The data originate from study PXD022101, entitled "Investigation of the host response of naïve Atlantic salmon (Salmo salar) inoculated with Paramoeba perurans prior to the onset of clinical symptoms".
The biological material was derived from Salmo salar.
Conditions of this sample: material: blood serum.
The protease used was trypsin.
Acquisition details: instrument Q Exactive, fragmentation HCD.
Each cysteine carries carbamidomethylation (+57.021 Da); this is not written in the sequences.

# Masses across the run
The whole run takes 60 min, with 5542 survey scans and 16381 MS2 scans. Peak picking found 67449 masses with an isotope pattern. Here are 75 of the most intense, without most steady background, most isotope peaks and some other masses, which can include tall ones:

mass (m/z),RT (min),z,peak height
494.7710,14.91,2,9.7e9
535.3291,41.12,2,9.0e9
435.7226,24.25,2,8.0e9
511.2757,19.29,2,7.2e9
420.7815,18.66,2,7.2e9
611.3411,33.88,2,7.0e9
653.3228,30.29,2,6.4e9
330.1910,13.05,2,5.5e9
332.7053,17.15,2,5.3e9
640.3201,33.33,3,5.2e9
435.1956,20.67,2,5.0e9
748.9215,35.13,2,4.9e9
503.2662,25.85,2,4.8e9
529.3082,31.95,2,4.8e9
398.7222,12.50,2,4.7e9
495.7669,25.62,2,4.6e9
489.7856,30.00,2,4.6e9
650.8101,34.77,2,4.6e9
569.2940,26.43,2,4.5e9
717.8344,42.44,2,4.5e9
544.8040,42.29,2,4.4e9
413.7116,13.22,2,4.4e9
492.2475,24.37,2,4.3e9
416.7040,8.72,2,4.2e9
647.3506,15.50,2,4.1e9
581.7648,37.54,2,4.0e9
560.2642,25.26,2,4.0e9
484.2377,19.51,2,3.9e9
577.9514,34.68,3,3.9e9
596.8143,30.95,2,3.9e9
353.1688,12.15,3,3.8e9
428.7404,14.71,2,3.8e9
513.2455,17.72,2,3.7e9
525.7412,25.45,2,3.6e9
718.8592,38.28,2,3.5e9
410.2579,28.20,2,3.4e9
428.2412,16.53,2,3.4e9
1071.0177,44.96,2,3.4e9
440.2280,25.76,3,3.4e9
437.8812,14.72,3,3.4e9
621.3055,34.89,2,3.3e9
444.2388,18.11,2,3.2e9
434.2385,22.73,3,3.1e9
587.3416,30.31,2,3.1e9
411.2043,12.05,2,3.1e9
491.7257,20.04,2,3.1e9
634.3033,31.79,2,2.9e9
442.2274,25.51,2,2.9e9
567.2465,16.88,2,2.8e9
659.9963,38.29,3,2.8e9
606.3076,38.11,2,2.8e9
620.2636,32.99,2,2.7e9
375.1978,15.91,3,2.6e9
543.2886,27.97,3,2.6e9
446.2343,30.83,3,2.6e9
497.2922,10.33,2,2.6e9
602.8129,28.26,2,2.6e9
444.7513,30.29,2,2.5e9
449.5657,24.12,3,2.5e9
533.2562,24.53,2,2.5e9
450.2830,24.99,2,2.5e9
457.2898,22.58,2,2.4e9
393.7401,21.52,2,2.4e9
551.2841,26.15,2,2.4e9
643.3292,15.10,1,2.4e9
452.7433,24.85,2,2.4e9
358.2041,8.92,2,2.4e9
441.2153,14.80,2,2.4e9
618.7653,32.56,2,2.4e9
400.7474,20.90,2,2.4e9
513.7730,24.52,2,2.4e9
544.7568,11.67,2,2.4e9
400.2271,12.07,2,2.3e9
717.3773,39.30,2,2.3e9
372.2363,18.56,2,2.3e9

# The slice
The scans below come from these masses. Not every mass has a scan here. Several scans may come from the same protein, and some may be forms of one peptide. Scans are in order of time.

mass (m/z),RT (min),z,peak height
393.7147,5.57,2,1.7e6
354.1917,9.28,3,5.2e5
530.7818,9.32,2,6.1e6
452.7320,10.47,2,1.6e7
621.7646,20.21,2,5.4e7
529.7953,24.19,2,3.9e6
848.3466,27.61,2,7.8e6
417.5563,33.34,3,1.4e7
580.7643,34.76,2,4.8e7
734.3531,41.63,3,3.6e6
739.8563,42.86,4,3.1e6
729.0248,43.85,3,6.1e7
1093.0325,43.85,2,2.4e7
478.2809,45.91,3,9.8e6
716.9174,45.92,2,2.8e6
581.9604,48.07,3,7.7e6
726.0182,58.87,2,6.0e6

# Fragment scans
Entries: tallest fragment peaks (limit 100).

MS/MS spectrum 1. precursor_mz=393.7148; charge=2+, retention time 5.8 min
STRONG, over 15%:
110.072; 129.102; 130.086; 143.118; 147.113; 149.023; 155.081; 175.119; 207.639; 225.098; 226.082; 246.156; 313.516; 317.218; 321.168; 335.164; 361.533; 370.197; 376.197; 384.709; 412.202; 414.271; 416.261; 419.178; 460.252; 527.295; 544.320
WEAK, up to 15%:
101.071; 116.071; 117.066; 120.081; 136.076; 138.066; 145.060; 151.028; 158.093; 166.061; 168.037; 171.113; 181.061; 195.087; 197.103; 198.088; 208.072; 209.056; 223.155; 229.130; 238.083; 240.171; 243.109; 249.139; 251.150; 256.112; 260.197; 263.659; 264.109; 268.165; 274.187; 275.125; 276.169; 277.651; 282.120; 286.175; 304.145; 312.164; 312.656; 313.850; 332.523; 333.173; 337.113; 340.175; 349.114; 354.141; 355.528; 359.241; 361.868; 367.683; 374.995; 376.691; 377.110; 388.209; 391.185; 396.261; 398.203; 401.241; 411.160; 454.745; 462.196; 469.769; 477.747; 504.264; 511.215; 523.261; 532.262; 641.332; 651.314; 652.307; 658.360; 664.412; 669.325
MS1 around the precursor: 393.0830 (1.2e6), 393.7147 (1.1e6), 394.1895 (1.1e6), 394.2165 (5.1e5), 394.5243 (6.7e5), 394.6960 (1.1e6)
Candidate sequences:
- QNQGLAR - secure, 99%
Fragment annotation: 101.071 = a1; 158.093 = y1-NH3; 175.119 = y1; 225.098 = b2-H2O; 226.082 = b2-NH3; 229.130 = y2-NH3; 243.109 = b2; 246.156 = y2; 354.141 = b3-NH3; 359.241 = y3; 384.709 = parent-H2O++; 411.160 = b4-NH3; 416.261 = y4; 523.261 = b5-H2O; 527.295 = y5-NH3; 544.320 = y5; 641.332 = y6-NH3; 658.360 = y6

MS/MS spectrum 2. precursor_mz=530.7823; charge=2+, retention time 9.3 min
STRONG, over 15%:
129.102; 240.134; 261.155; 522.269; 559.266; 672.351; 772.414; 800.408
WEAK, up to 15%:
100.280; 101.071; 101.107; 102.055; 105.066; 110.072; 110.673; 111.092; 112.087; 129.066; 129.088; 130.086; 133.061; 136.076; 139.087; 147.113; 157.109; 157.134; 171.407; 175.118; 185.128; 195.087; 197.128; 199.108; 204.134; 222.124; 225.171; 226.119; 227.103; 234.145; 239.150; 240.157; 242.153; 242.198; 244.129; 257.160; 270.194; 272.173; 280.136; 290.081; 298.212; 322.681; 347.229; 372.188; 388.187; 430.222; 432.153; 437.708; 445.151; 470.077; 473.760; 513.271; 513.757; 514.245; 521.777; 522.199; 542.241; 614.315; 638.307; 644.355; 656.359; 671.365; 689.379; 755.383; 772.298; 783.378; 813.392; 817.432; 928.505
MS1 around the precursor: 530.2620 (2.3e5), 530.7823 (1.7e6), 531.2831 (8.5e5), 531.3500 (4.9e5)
Candidate sequences:
- RICEIQKN - secure, 99%
Fragment annotation: 101.071 = imm Q; 101.107 = imm K; 102.055 = imm E; 112.087 = imm R-NH3; 133.061 = y1; 242.198 = a2; 244.129 = y2-NH3; 261.155 = y2; 270.194 = b2; 280.136 = b4++; 372.188 = y3-NH3; 430.222 = b3; 521.777 = parent-H2O++; 522.269 = parent-NH3++; 542.241 = b4-NH3; 559.266 = b4; 614.315 = y5-NH3; 644.355 = a5; 672.351 = b5; 772.414 = a6; 783.378 = b6-NH3; 800.408 = b6; 928.505 = b7

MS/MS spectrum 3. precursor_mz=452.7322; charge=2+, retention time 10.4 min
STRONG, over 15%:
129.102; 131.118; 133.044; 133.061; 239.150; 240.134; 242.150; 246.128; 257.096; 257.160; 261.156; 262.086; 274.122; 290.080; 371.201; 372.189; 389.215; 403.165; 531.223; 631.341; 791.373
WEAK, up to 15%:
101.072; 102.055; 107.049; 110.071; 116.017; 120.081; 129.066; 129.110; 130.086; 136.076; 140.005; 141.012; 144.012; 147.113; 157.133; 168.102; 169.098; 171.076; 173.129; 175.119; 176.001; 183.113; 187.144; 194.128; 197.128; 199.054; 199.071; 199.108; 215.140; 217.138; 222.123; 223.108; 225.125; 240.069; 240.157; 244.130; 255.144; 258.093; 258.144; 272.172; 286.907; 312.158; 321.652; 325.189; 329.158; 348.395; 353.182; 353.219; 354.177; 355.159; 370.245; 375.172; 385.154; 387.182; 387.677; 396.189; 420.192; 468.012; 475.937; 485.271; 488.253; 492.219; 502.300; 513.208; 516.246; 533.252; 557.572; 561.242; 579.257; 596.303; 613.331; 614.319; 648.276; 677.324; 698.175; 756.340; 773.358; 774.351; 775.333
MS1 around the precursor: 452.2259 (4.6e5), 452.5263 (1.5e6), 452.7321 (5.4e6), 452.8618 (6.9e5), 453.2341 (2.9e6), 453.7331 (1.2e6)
Relative to scan 2, this peptide measures about 156.10 Da lighter. Shared peaks include scan 2's y1 and y2. Shifted by that mass: that scan's b3 to 274.122 (b2 here), b4 to 403.165 (b3 here), b5 to 516.246 (b4 here).
Candidate sequences:
- ICEIQKN - secure, 99%
Fragment annotation: 101.072 = imm Q; 102.055 = imm E; 133.044 = imm C(cam); 133.061 = y1; 244.130 = y2-NH3; 246.128 = a2; 261.156 = y2; 274.122 = b2; 370.245 = internal IQK; 371.201 = y3-H2O; 372.189 = y3-NH3; 375.172 = a3; 385.154 = b3-H2O; 387.182 = y6-H2O++; 387.677 = y6-NH3++; 389.215 = y3; 396.189 = y6++; 403.165 = b3; 485.271 = y4-NH3; 488.253 = a4; 502.300 = y4; 516.246 = b4; 531.223 = internal CEIQ; 613.331 = y5-H2O; 614.319 = y5-NH3; 631.341 = y5; 773.358 = y6-H2O; 774.351 = y6-NH3; 791.373 = y6

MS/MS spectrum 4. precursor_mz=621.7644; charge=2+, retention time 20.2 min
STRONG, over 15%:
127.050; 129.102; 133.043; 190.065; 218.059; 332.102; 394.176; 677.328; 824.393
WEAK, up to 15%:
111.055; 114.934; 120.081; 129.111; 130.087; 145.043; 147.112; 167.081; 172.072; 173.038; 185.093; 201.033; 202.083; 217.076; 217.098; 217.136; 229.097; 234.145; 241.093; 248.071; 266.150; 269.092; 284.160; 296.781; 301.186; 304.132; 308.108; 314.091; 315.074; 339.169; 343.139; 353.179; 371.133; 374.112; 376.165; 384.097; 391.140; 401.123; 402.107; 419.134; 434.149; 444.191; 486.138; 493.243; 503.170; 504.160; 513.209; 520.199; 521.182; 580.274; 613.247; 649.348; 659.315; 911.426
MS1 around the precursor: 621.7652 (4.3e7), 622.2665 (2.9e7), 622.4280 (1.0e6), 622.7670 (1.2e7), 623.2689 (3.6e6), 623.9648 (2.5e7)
Candidate sequences:
- CGNSFPSVCSK - secure, 99%
Fragment annotation: 120.081 = imm F; 129.102 = y1-H2O; 130.087 = y1-NH3; 133.043 = a1; 147.112 = y1; 167.081 = internal PS-H2O; 172.072 = internal GN; 185.093 = internal PS; 190.065 = a2; 202.083 = internal NS; 218.059 = b2; 234.145 = y2; 248.071 = internal CS; 266.150 = internal PSV-H2O; 284.160 = internal PSV; 314.091 = b3-H2O; 315.074 = b3-NH3; 332.102 = b3; 339.169 = y6++; 376.165 = y3-H2O; 391.140 = a4; 394.176 = y3; 401.123 = b4-H2O; 402.107 = b4-NH3; 419.134 = b4; 444.191 = internal PSVC; 493.243 = y4; 580.274 = y5; 613.247 = parent-NH3++; 659.315 = y6-H2O; 677.328 = y6; 824.393 = y7; 911.426 = y8

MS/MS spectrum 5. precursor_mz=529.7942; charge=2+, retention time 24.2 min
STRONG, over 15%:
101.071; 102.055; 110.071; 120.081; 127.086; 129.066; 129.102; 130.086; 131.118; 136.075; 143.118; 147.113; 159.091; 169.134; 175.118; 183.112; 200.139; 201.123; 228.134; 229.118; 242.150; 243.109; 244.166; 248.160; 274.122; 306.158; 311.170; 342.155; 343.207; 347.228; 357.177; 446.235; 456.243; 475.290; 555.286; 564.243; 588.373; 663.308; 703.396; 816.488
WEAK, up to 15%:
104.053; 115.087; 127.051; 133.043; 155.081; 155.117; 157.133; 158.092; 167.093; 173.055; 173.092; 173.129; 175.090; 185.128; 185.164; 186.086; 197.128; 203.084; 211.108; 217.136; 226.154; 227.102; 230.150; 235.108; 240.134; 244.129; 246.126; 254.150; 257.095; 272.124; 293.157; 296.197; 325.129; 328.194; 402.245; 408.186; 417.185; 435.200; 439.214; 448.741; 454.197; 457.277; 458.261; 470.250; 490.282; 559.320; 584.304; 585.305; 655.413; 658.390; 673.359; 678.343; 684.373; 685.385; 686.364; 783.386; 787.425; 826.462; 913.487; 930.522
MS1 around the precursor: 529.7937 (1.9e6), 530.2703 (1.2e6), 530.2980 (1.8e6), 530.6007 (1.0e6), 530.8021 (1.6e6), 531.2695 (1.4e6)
Candidate sequences:
- GANLDLQVTK - secure, 99%
Fragment annotation: 101.071 = a2; 129.066 = b2; 129.102 = y1-H2O; 130.086 = y1-NH3; 147.113 = y1; 230.150 = y2-H2O; 243.109 = b3; 248.160 = y2; 347.228 = y3; 357.177 = internal DLQ; 454.197 = b5-NH3; 456.243 = internal NLDL; 457.277 = y4-H2O; 458.261 = y4-NH3; 475.290 = y4; 584.304 = b6; 588.373 = y5; 685.385 = y6-H2O; 686.364 = y6-NH3; 703.396 = y6; 816.488 = y7; 913.487 = y8-NH3; 930.522 = y8

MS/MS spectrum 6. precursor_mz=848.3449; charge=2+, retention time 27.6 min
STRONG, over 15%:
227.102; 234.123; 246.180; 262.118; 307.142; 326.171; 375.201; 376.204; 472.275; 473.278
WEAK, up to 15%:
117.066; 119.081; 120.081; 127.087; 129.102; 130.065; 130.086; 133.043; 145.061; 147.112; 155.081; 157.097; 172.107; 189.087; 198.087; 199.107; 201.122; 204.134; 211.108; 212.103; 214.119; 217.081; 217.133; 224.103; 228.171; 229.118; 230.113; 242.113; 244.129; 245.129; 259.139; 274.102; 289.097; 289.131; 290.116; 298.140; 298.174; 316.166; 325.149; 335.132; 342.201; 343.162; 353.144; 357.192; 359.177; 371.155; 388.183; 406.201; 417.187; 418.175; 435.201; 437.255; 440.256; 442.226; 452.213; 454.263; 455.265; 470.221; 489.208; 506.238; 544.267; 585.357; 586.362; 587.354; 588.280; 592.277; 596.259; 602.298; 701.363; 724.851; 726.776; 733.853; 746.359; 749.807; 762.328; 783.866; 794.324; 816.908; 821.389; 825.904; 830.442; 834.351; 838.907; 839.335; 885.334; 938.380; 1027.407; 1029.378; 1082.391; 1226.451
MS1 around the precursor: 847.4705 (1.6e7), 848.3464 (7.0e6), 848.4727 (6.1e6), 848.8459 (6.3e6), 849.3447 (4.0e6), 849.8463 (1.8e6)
Candidate sequences: unassigned

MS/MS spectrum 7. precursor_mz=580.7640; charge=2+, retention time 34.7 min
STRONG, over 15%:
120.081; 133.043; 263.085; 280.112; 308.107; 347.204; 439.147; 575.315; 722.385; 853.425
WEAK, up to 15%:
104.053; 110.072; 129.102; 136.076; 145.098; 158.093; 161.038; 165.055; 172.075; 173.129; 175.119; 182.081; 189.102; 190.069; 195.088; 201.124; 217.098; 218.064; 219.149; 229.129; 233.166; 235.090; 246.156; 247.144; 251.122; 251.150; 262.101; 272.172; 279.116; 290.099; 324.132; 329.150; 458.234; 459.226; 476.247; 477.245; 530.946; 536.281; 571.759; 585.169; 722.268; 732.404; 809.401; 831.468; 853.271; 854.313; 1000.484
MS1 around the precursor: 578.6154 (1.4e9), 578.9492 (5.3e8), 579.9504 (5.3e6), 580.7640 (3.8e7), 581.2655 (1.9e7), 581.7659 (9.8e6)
Candidate sequences:
- CFMFVETAR - secure, 99%
Fragment annotation: 104.053 = imm M; 120.081 = imm F; 133.043 = a1; 158.093 = y1-NH3; 175.119 = y1; 219.149 = internal FV-CO; 229.129 = y2-NH3; 246.156 = y2; 247.144 = internal FV; 251.122 = internal FM-CO; 279.116 = internal FM; 280.112 = a2; 290.099 = b2-H2O; 308.107 = b2; 347.204 = y3; 439.147 = b3; 458.234 = y4-H2O; 476.247 = y4; 571.759 = parent-H2O++; 575.315 = y5; 722.385 = y6; 853.425 = y7

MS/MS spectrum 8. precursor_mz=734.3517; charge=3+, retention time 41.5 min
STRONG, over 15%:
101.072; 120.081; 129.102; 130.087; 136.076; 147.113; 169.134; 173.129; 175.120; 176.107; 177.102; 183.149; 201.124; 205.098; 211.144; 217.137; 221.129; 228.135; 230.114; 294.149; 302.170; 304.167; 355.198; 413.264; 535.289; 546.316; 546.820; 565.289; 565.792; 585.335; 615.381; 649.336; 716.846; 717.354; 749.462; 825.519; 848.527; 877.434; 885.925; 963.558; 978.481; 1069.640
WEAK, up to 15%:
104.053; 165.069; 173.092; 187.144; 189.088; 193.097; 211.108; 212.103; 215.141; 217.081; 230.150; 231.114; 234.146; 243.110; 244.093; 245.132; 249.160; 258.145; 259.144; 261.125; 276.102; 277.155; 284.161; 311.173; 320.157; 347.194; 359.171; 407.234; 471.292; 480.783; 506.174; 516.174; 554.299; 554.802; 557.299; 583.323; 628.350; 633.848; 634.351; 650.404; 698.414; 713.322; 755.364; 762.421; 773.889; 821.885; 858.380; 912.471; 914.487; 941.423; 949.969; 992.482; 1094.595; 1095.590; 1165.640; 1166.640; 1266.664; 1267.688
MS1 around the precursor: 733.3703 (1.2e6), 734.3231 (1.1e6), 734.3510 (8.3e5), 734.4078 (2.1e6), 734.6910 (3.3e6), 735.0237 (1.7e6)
Candidate sequences:
- GFVQTIQDNGYTDINGALM(+15.99)K - probable, 90%
Fragment annotation: 101.072 = imm Q; 104.053 = imm M; 120.081 = imm F; 129.102 = y1-H2O; 130.087 = y1-NH3; 136.076 = imm Y; 147.113 = y1; 177.102 = a2; 205.098 = b2; 230.150 = y2-CH4SO; 243.110 = internal NGA; 294.149 = y2; 304.167 = b3; 407.234 = y3; 471.292 = y5-CH4SO; 535.289 = y5; 585.335 = y6-CH4SO; 628.350 = b6-H2O; 649.336 = y6; 762.421 = y7

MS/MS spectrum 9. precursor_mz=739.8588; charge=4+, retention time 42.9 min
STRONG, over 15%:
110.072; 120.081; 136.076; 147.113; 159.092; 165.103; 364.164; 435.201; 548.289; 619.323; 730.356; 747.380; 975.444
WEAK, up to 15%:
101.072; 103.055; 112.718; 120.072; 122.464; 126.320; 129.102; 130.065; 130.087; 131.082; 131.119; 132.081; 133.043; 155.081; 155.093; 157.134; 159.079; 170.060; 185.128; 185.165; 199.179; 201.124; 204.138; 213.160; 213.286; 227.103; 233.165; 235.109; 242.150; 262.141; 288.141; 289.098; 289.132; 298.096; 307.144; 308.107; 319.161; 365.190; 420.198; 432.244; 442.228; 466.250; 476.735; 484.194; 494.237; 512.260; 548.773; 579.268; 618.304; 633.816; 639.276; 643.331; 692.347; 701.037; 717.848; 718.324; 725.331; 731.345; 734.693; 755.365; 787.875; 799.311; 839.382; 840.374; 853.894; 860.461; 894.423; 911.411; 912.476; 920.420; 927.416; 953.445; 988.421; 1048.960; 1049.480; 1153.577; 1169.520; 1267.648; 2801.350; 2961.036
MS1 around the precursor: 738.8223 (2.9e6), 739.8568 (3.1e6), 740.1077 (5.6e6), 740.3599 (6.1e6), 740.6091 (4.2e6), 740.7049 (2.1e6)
Candidate sequences:
- HCVSLGANLASVHSSADDQFLQAIAGCK - secure, 99%
Fragment annotation: 101.072 = imm Q; 110.072 = imm H; 120.081 = imm F; 129.102 = y1-H2O; 130.087 = y1-NH3; 133.043 = imm C(cam); 147.113 = y1; 157.134 = internal LA-CO; 185.128 = internal LA; 201.124 = internal SL; 242.150 = internal LQ; 289.098 = internal AGC; 289.132 = y2-H2O; 298.096 = b2; 307.144 = y2; 364.164 = y3; 420.198 = b8++; 435.201 = y4; 476.735 = b9++; 484.194 = b4; 512.260 = b10++; 548.289 = y5; 579.268 = b5-H2O; 619.323 = y6; 725.331 = b7; 730.356 = y7-NH3; 747.380 = y7; 787.875 = b16-NH3++; 839.382 = b8; 853.894 = b17++; 860.461 = y8; 911.411 = b18++; 975.444 = b19++; 1048.960 = b20++; 2801.350 = y27-H2O
Further peaks fit a co-eluting peptide: SADMQHLGILGPMIHADIGDK (3+, m/z 740.37): 262.141 = y2; 319.161 = y3; 432.244 = y4; 618.304 = y6; 755.365 = y7; 953.445 = b9

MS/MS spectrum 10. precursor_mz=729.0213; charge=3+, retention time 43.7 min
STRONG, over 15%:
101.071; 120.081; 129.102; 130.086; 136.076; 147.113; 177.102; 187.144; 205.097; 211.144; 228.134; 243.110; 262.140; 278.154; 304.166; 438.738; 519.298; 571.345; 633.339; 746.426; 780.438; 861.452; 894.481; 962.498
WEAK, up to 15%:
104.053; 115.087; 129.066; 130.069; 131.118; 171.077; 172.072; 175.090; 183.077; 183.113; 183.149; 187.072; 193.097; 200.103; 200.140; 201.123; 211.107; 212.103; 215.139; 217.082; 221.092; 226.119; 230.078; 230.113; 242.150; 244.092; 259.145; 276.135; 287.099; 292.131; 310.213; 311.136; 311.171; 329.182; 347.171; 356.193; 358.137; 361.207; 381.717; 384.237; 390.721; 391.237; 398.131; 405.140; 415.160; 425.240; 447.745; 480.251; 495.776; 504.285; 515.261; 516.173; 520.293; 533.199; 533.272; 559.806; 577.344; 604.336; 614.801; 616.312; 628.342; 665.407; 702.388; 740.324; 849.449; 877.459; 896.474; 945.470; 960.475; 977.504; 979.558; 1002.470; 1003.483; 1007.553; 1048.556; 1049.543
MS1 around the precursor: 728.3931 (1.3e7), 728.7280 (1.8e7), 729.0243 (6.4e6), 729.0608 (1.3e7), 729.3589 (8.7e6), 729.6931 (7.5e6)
Relative to scan 8, the neutral mass is about 15.99 Da lighter. The peaks in common include that scan's b2, b3 and y1. Moved by the same mass: scan 8's y2 to 278.154, y3 to 391.237, y5 to 519.298, y6 to 633.339, y7 to 746.426.
Candidate sequences:
- GFVQTIQDNGYTDINGALMK - secure, 99%
Fragment annotation: 101.071 = imm Q; 104.053 = imm M; 120.081 = imm F; 129.066 = internal GA; 129.102 = y1-H2O; 130.086 = y1-NH3; 136.076 = imm Y; 147.113 = y1; 172.072 = internal NG; 177.102 = a2; 187.144 = internal TI-CO; 193.097 = internal GY-CO; 205.097 = b2; 212.103 = internal QT-H2O; 215.139 = internal TI; 217.082 = internal TD; 221.092 = internal GY; 230.078 = internal DN; 230.113 = internal QT; 242.150 = internal IQ; 243.110 = internal NGA; 244.092 = internal QD; 278.154 = y2; 287.099 = internal DNG; 304.166 = b3; 311.171 = internal VQT-H2O; 329.182 = internal VQT; 356.193 = internal INGA; 358.137 = internal QDN; 391.237 = y3; 415.160 = internal QDNG; 515.261 = b5-H2O; 519.298 = y5; 533.272 = b5; 616.312 = y6-NH3; 628.342 = b6-H2O; 633.339 = y6; 746.426 = y7; 861.452 = y8; 945.470 = y9-NH3; 962.498 = y9; 1003.483 = b9
Further peaks fit a co-eluting peptide: QVRPIADNLQAQFMPLVDK (3+, m/z 728.39): 228.134 = b2; 262.140 = y2; 361.207 = y3; 384.237 = b3; 571.345 = y5; 665.407 = b6; 702.388 = y6; 780.438 = b7; 849.449 = y7; 894.481 = b8; 1048.556 = y9

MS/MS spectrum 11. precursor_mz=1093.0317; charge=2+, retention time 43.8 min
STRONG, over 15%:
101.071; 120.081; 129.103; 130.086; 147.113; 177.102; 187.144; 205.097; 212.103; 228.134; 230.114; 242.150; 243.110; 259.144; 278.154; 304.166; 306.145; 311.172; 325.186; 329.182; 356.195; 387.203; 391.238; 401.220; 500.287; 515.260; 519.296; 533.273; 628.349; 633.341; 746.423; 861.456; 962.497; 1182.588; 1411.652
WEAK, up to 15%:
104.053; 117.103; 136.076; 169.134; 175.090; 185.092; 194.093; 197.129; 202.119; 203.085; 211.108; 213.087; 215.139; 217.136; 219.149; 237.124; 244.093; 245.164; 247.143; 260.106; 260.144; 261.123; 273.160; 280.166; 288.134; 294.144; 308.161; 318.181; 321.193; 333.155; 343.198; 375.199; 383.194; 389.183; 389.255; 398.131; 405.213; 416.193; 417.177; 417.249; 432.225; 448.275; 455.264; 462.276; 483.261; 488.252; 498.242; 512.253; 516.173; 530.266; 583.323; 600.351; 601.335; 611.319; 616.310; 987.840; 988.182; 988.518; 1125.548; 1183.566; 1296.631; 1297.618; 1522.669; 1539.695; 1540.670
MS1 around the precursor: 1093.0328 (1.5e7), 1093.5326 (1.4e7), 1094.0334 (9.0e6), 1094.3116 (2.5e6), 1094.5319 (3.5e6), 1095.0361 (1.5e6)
Same neutral mass as scan 10, in a different charge state and at about the same time. Recurring here: that scan's y1, y2, y3, y5, y6, y7, y8 and y9.
Candidate sequences:
- GFVQTIQDNGYTDINGALMK - secure, 99%
Fragment annotation: 101.071 = imm Q; 104.053 = imm M; 120.081 = imm F; 129.103 = y1-H2O; 130.086 = y1-NH3; 136.076 = imm Y; 147.113 = y1; 177.102 = a2; 187.144 = internal TI-CO; 197.129 = internal TI-H2O; 202.119 = internal QT-CO; 205.097 = b2; 212.103 = internal QT-H2O; 215.139 = internal TI; 219.149 = internal FV-CO; 228.134 = internal VQ; 230.114 = internal QT; 242.150 = internal IQ; 243.110 = internal NGA; 244.093 = internal QD; 247.143 = internal FV; 260.144 = y2-H2O; 278.154 = y2; 304.166 = b3; 311.172 = internal VQT-H2O; 325.186 = internal QTI-H2O; 329.182 = internal VQT; 343.198 = internal QTI; 356.195 = internal INGA; 391.238 = y3; 432.225 = b4; 462.276 = y4; 515.260 = b5-H2O; 519.296 = y5; 533.273 = b5; 616.310 = y6-NH3; 628.349 = b6-H2O; 633.341 = y6; 746.423 = y7; 861.456 = y8; 962.497 = y9; 1182.588 = y11; 1296.631 = y12; 1411.652 = y13

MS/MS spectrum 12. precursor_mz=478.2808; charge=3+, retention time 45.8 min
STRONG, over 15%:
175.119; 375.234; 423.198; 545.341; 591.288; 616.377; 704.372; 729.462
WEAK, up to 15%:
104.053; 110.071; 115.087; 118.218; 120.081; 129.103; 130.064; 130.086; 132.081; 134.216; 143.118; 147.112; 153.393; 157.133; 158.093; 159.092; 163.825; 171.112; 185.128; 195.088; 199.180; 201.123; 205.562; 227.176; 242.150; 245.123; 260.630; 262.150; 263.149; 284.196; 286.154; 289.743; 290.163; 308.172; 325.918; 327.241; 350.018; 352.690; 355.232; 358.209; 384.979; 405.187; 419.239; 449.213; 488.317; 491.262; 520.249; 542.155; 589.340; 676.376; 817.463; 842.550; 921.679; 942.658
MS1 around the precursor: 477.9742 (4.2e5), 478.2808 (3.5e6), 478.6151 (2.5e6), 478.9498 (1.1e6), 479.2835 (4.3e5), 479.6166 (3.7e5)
Candidate sequences:
- HGLDPAIIAGIISR - secure, 99%
Fragment annotation: 110.071 = imm H; 143.118 = internal GL-CO; 157.133 = internal AI-CO; 158.093 = y1-NH3; 171.112 = internal GL; 175.119 = y1; 185.128 = internal AI; 195.088 = b2; 199.180 = internal II-CO; 201.123 = internal IS; 227.176 = internal II; 242.150 = internal IAG; 245.123 = y2-NH3; 260.630 = b5++; 262.150 = y2; 284.196 = internal GII; 290.163 = b3-H2O; 308.172 = b3; 352.690 = b7++; 355.232 = internal IIAG; 358.209 = y3-NH3; 375.234 = y3; 405.187 = b4-H2O; 423.198 = b4; 488.317 = y4; 520.249 = b5; 545.341 = y5; 591.288 = b6; 616.377 = y6; 676.376 = a7; 704.372 = b7; 729.462 = y7; 817.463 = b8; 842.550 = y8

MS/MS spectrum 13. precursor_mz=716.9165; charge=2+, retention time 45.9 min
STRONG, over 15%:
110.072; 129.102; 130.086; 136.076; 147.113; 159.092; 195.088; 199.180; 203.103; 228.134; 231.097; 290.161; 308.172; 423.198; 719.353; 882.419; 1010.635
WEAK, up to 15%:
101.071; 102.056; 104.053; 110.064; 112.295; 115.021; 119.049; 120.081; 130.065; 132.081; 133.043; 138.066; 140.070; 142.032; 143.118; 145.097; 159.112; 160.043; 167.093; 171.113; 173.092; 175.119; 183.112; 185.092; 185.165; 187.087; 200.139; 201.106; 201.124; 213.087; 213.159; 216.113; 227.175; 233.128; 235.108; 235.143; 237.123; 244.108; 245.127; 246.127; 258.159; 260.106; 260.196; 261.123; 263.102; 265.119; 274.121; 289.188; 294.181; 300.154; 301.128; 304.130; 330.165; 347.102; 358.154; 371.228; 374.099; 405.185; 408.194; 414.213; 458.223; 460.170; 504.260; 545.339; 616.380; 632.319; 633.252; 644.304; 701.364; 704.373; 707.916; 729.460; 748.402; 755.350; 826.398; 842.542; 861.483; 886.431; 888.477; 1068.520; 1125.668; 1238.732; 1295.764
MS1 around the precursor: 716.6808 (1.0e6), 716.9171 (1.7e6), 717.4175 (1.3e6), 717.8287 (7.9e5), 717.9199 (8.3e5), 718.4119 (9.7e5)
Same neutral mass as scan 12, at another charge and at about the same time. The peaks in common include that scan's b3, b4, b7, y1, y5, y6, y7 and y8.
Candidate sequences:
- HGLDPAIIAGIISR - secure, 99%
Fragment annotation: 110.072 = imm H; 167.093 = a2; 175.119 = y1; 195.088 = b2; 245.127 = y2-NH3; 290.161 = b3-H2O; 308.172 = b3; 371.228 = internal GIIS; 405.185 = b4-H2O; 423.198 = b4; 545.339 = y5; 616.380 = y6; 704.373 = b7; 707.916 = parent-H2O++; 729.460 = y7; 842.542 = y8; 1010.635 = y10; 1125.668 = y11; 1238.732 = y12; 1295.764 = y13

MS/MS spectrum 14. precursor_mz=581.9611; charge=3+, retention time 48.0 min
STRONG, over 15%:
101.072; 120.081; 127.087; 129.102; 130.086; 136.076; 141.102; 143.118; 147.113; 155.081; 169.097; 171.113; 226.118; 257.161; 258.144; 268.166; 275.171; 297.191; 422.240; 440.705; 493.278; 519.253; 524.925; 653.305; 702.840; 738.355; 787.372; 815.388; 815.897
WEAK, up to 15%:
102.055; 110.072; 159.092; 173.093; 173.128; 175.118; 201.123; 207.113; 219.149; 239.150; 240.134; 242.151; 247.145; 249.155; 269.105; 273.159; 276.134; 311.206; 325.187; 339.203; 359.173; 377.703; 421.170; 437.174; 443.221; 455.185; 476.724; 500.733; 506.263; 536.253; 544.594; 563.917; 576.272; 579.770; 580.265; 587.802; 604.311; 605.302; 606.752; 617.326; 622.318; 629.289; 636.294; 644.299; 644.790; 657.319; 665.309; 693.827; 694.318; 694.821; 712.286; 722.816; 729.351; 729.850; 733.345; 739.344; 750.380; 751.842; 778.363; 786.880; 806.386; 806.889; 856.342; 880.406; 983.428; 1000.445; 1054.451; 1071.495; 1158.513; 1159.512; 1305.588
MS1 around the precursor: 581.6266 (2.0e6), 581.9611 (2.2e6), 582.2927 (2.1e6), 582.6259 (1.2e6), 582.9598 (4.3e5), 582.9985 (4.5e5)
Candidate sequences:
- GLPGLPGPCSCNSISVK at M+1 - uncertain, 40%
Fragment annotation: 129.102 = y1-H2O; 130.086 = y1-NH3; 143.118 = a2; 147.113 = y1; 171.113 = b2; 268.166 = b3; 297.191 = a4; 325.187 = b4; 422.240 = internal PGLPG; 524.925 = y15+++; 576.272 = y10++; 644.299 = y12-H2O++; 644.790 = y12-NH3++; 653.305 = y12++; 729.351 = y14-H2O++; 729.850 = y14-NH3++; 738.355 = y14++; 778.363 = y15-NH3++; 786.880 = y15++; 1054.451 = y9; 1305.588 = y12

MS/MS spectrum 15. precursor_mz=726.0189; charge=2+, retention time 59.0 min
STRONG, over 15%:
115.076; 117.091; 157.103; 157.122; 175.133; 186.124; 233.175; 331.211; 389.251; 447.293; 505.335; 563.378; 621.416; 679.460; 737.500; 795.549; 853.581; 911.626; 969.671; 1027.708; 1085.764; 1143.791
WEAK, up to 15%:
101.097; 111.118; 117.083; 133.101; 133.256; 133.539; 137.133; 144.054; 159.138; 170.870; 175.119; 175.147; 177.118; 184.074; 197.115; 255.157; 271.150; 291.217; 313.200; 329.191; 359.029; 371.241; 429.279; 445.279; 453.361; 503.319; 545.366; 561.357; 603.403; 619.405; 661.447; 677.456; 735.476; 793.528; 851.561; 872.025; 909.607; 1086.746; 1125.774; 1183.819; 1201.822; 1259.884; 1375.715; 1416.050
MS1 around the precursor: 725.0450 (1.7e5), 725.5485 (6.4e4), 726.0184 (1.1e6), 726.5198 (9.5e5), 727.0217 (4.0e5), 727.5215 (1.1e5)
Candidate sequences: none found

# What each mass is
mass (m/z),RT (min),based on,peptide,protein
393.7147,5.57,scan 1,QNQGLAR,Inter-alpha-trypsin inhibitor heavy chain H3 (A0A1S3LD30)
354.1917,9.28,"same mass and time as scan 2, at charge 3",RICEIQKN,AJL2
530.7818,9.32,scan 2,RICEIQKN,AJL2
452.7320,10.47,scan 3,ICEIQKN,AJL2
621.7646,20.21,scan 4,CGNSFPSVCSK,AJL2
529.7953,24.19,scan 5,GANLDLQVTK,Inter-alpha-trypsin inhibitor heavy chain H3 (A0A1S3LD30)
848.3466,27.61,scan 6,unassigned,-
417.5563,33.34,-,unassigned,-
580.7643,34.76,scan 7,CFMFVETAR,AJL2
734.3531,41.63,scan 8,GFVQTIQDNGYTDINGALM(+15.99)K,Inter-alpha-trypsin inhibitor heavy chain H3 (A0A1S3LD30)
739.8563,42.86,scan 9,HCVSLGANLASVHSSADDQFLQAIAGCK,AJL2
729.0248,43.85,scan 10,GFVQTIQDNGYTDINGALMK,Inter-alpha-trypsin inhibitor heavy chain H3 (A0A1S3LD30)
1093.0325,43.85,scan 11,GFVQTIQDNGYTDINGALMK,Inter-alpha-trypsin inhibitor heavy chain H3 (A0A1S3LD30)
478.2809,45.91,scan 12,HGLDPAIIAGIISR,lysG
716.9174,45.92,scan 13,HGLDPAIIAGIISR,lysG
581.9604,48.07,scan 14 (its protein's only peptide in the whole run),GLPGLPGPCSCNSISVK at M+1 (only a guess),"Acetylcholinesterase collagenic tail peptide isoform X1 (A0ABM3EVP0), if the peptide is right (rests on one peptide)"
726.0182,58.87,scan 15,unassigned,-

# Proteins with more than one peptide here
- Scans 1, 5, 8, 10 and 11: 3 peptides of Inter-alpha-trypsin inhibitor heavy chain H3 (LOC106565822, A0A1S3LD30). These scans cover residues 359-378, 452-458 and 767-776 of its 909 residues.
- Scans 2, 3, 4, 7 and 9: 5 peptides of Lactose-binding lectin l-2 (AJL2, Q800Z5). These scans cover residues 49-57, 65-92 and 155-173 of its 173 residues.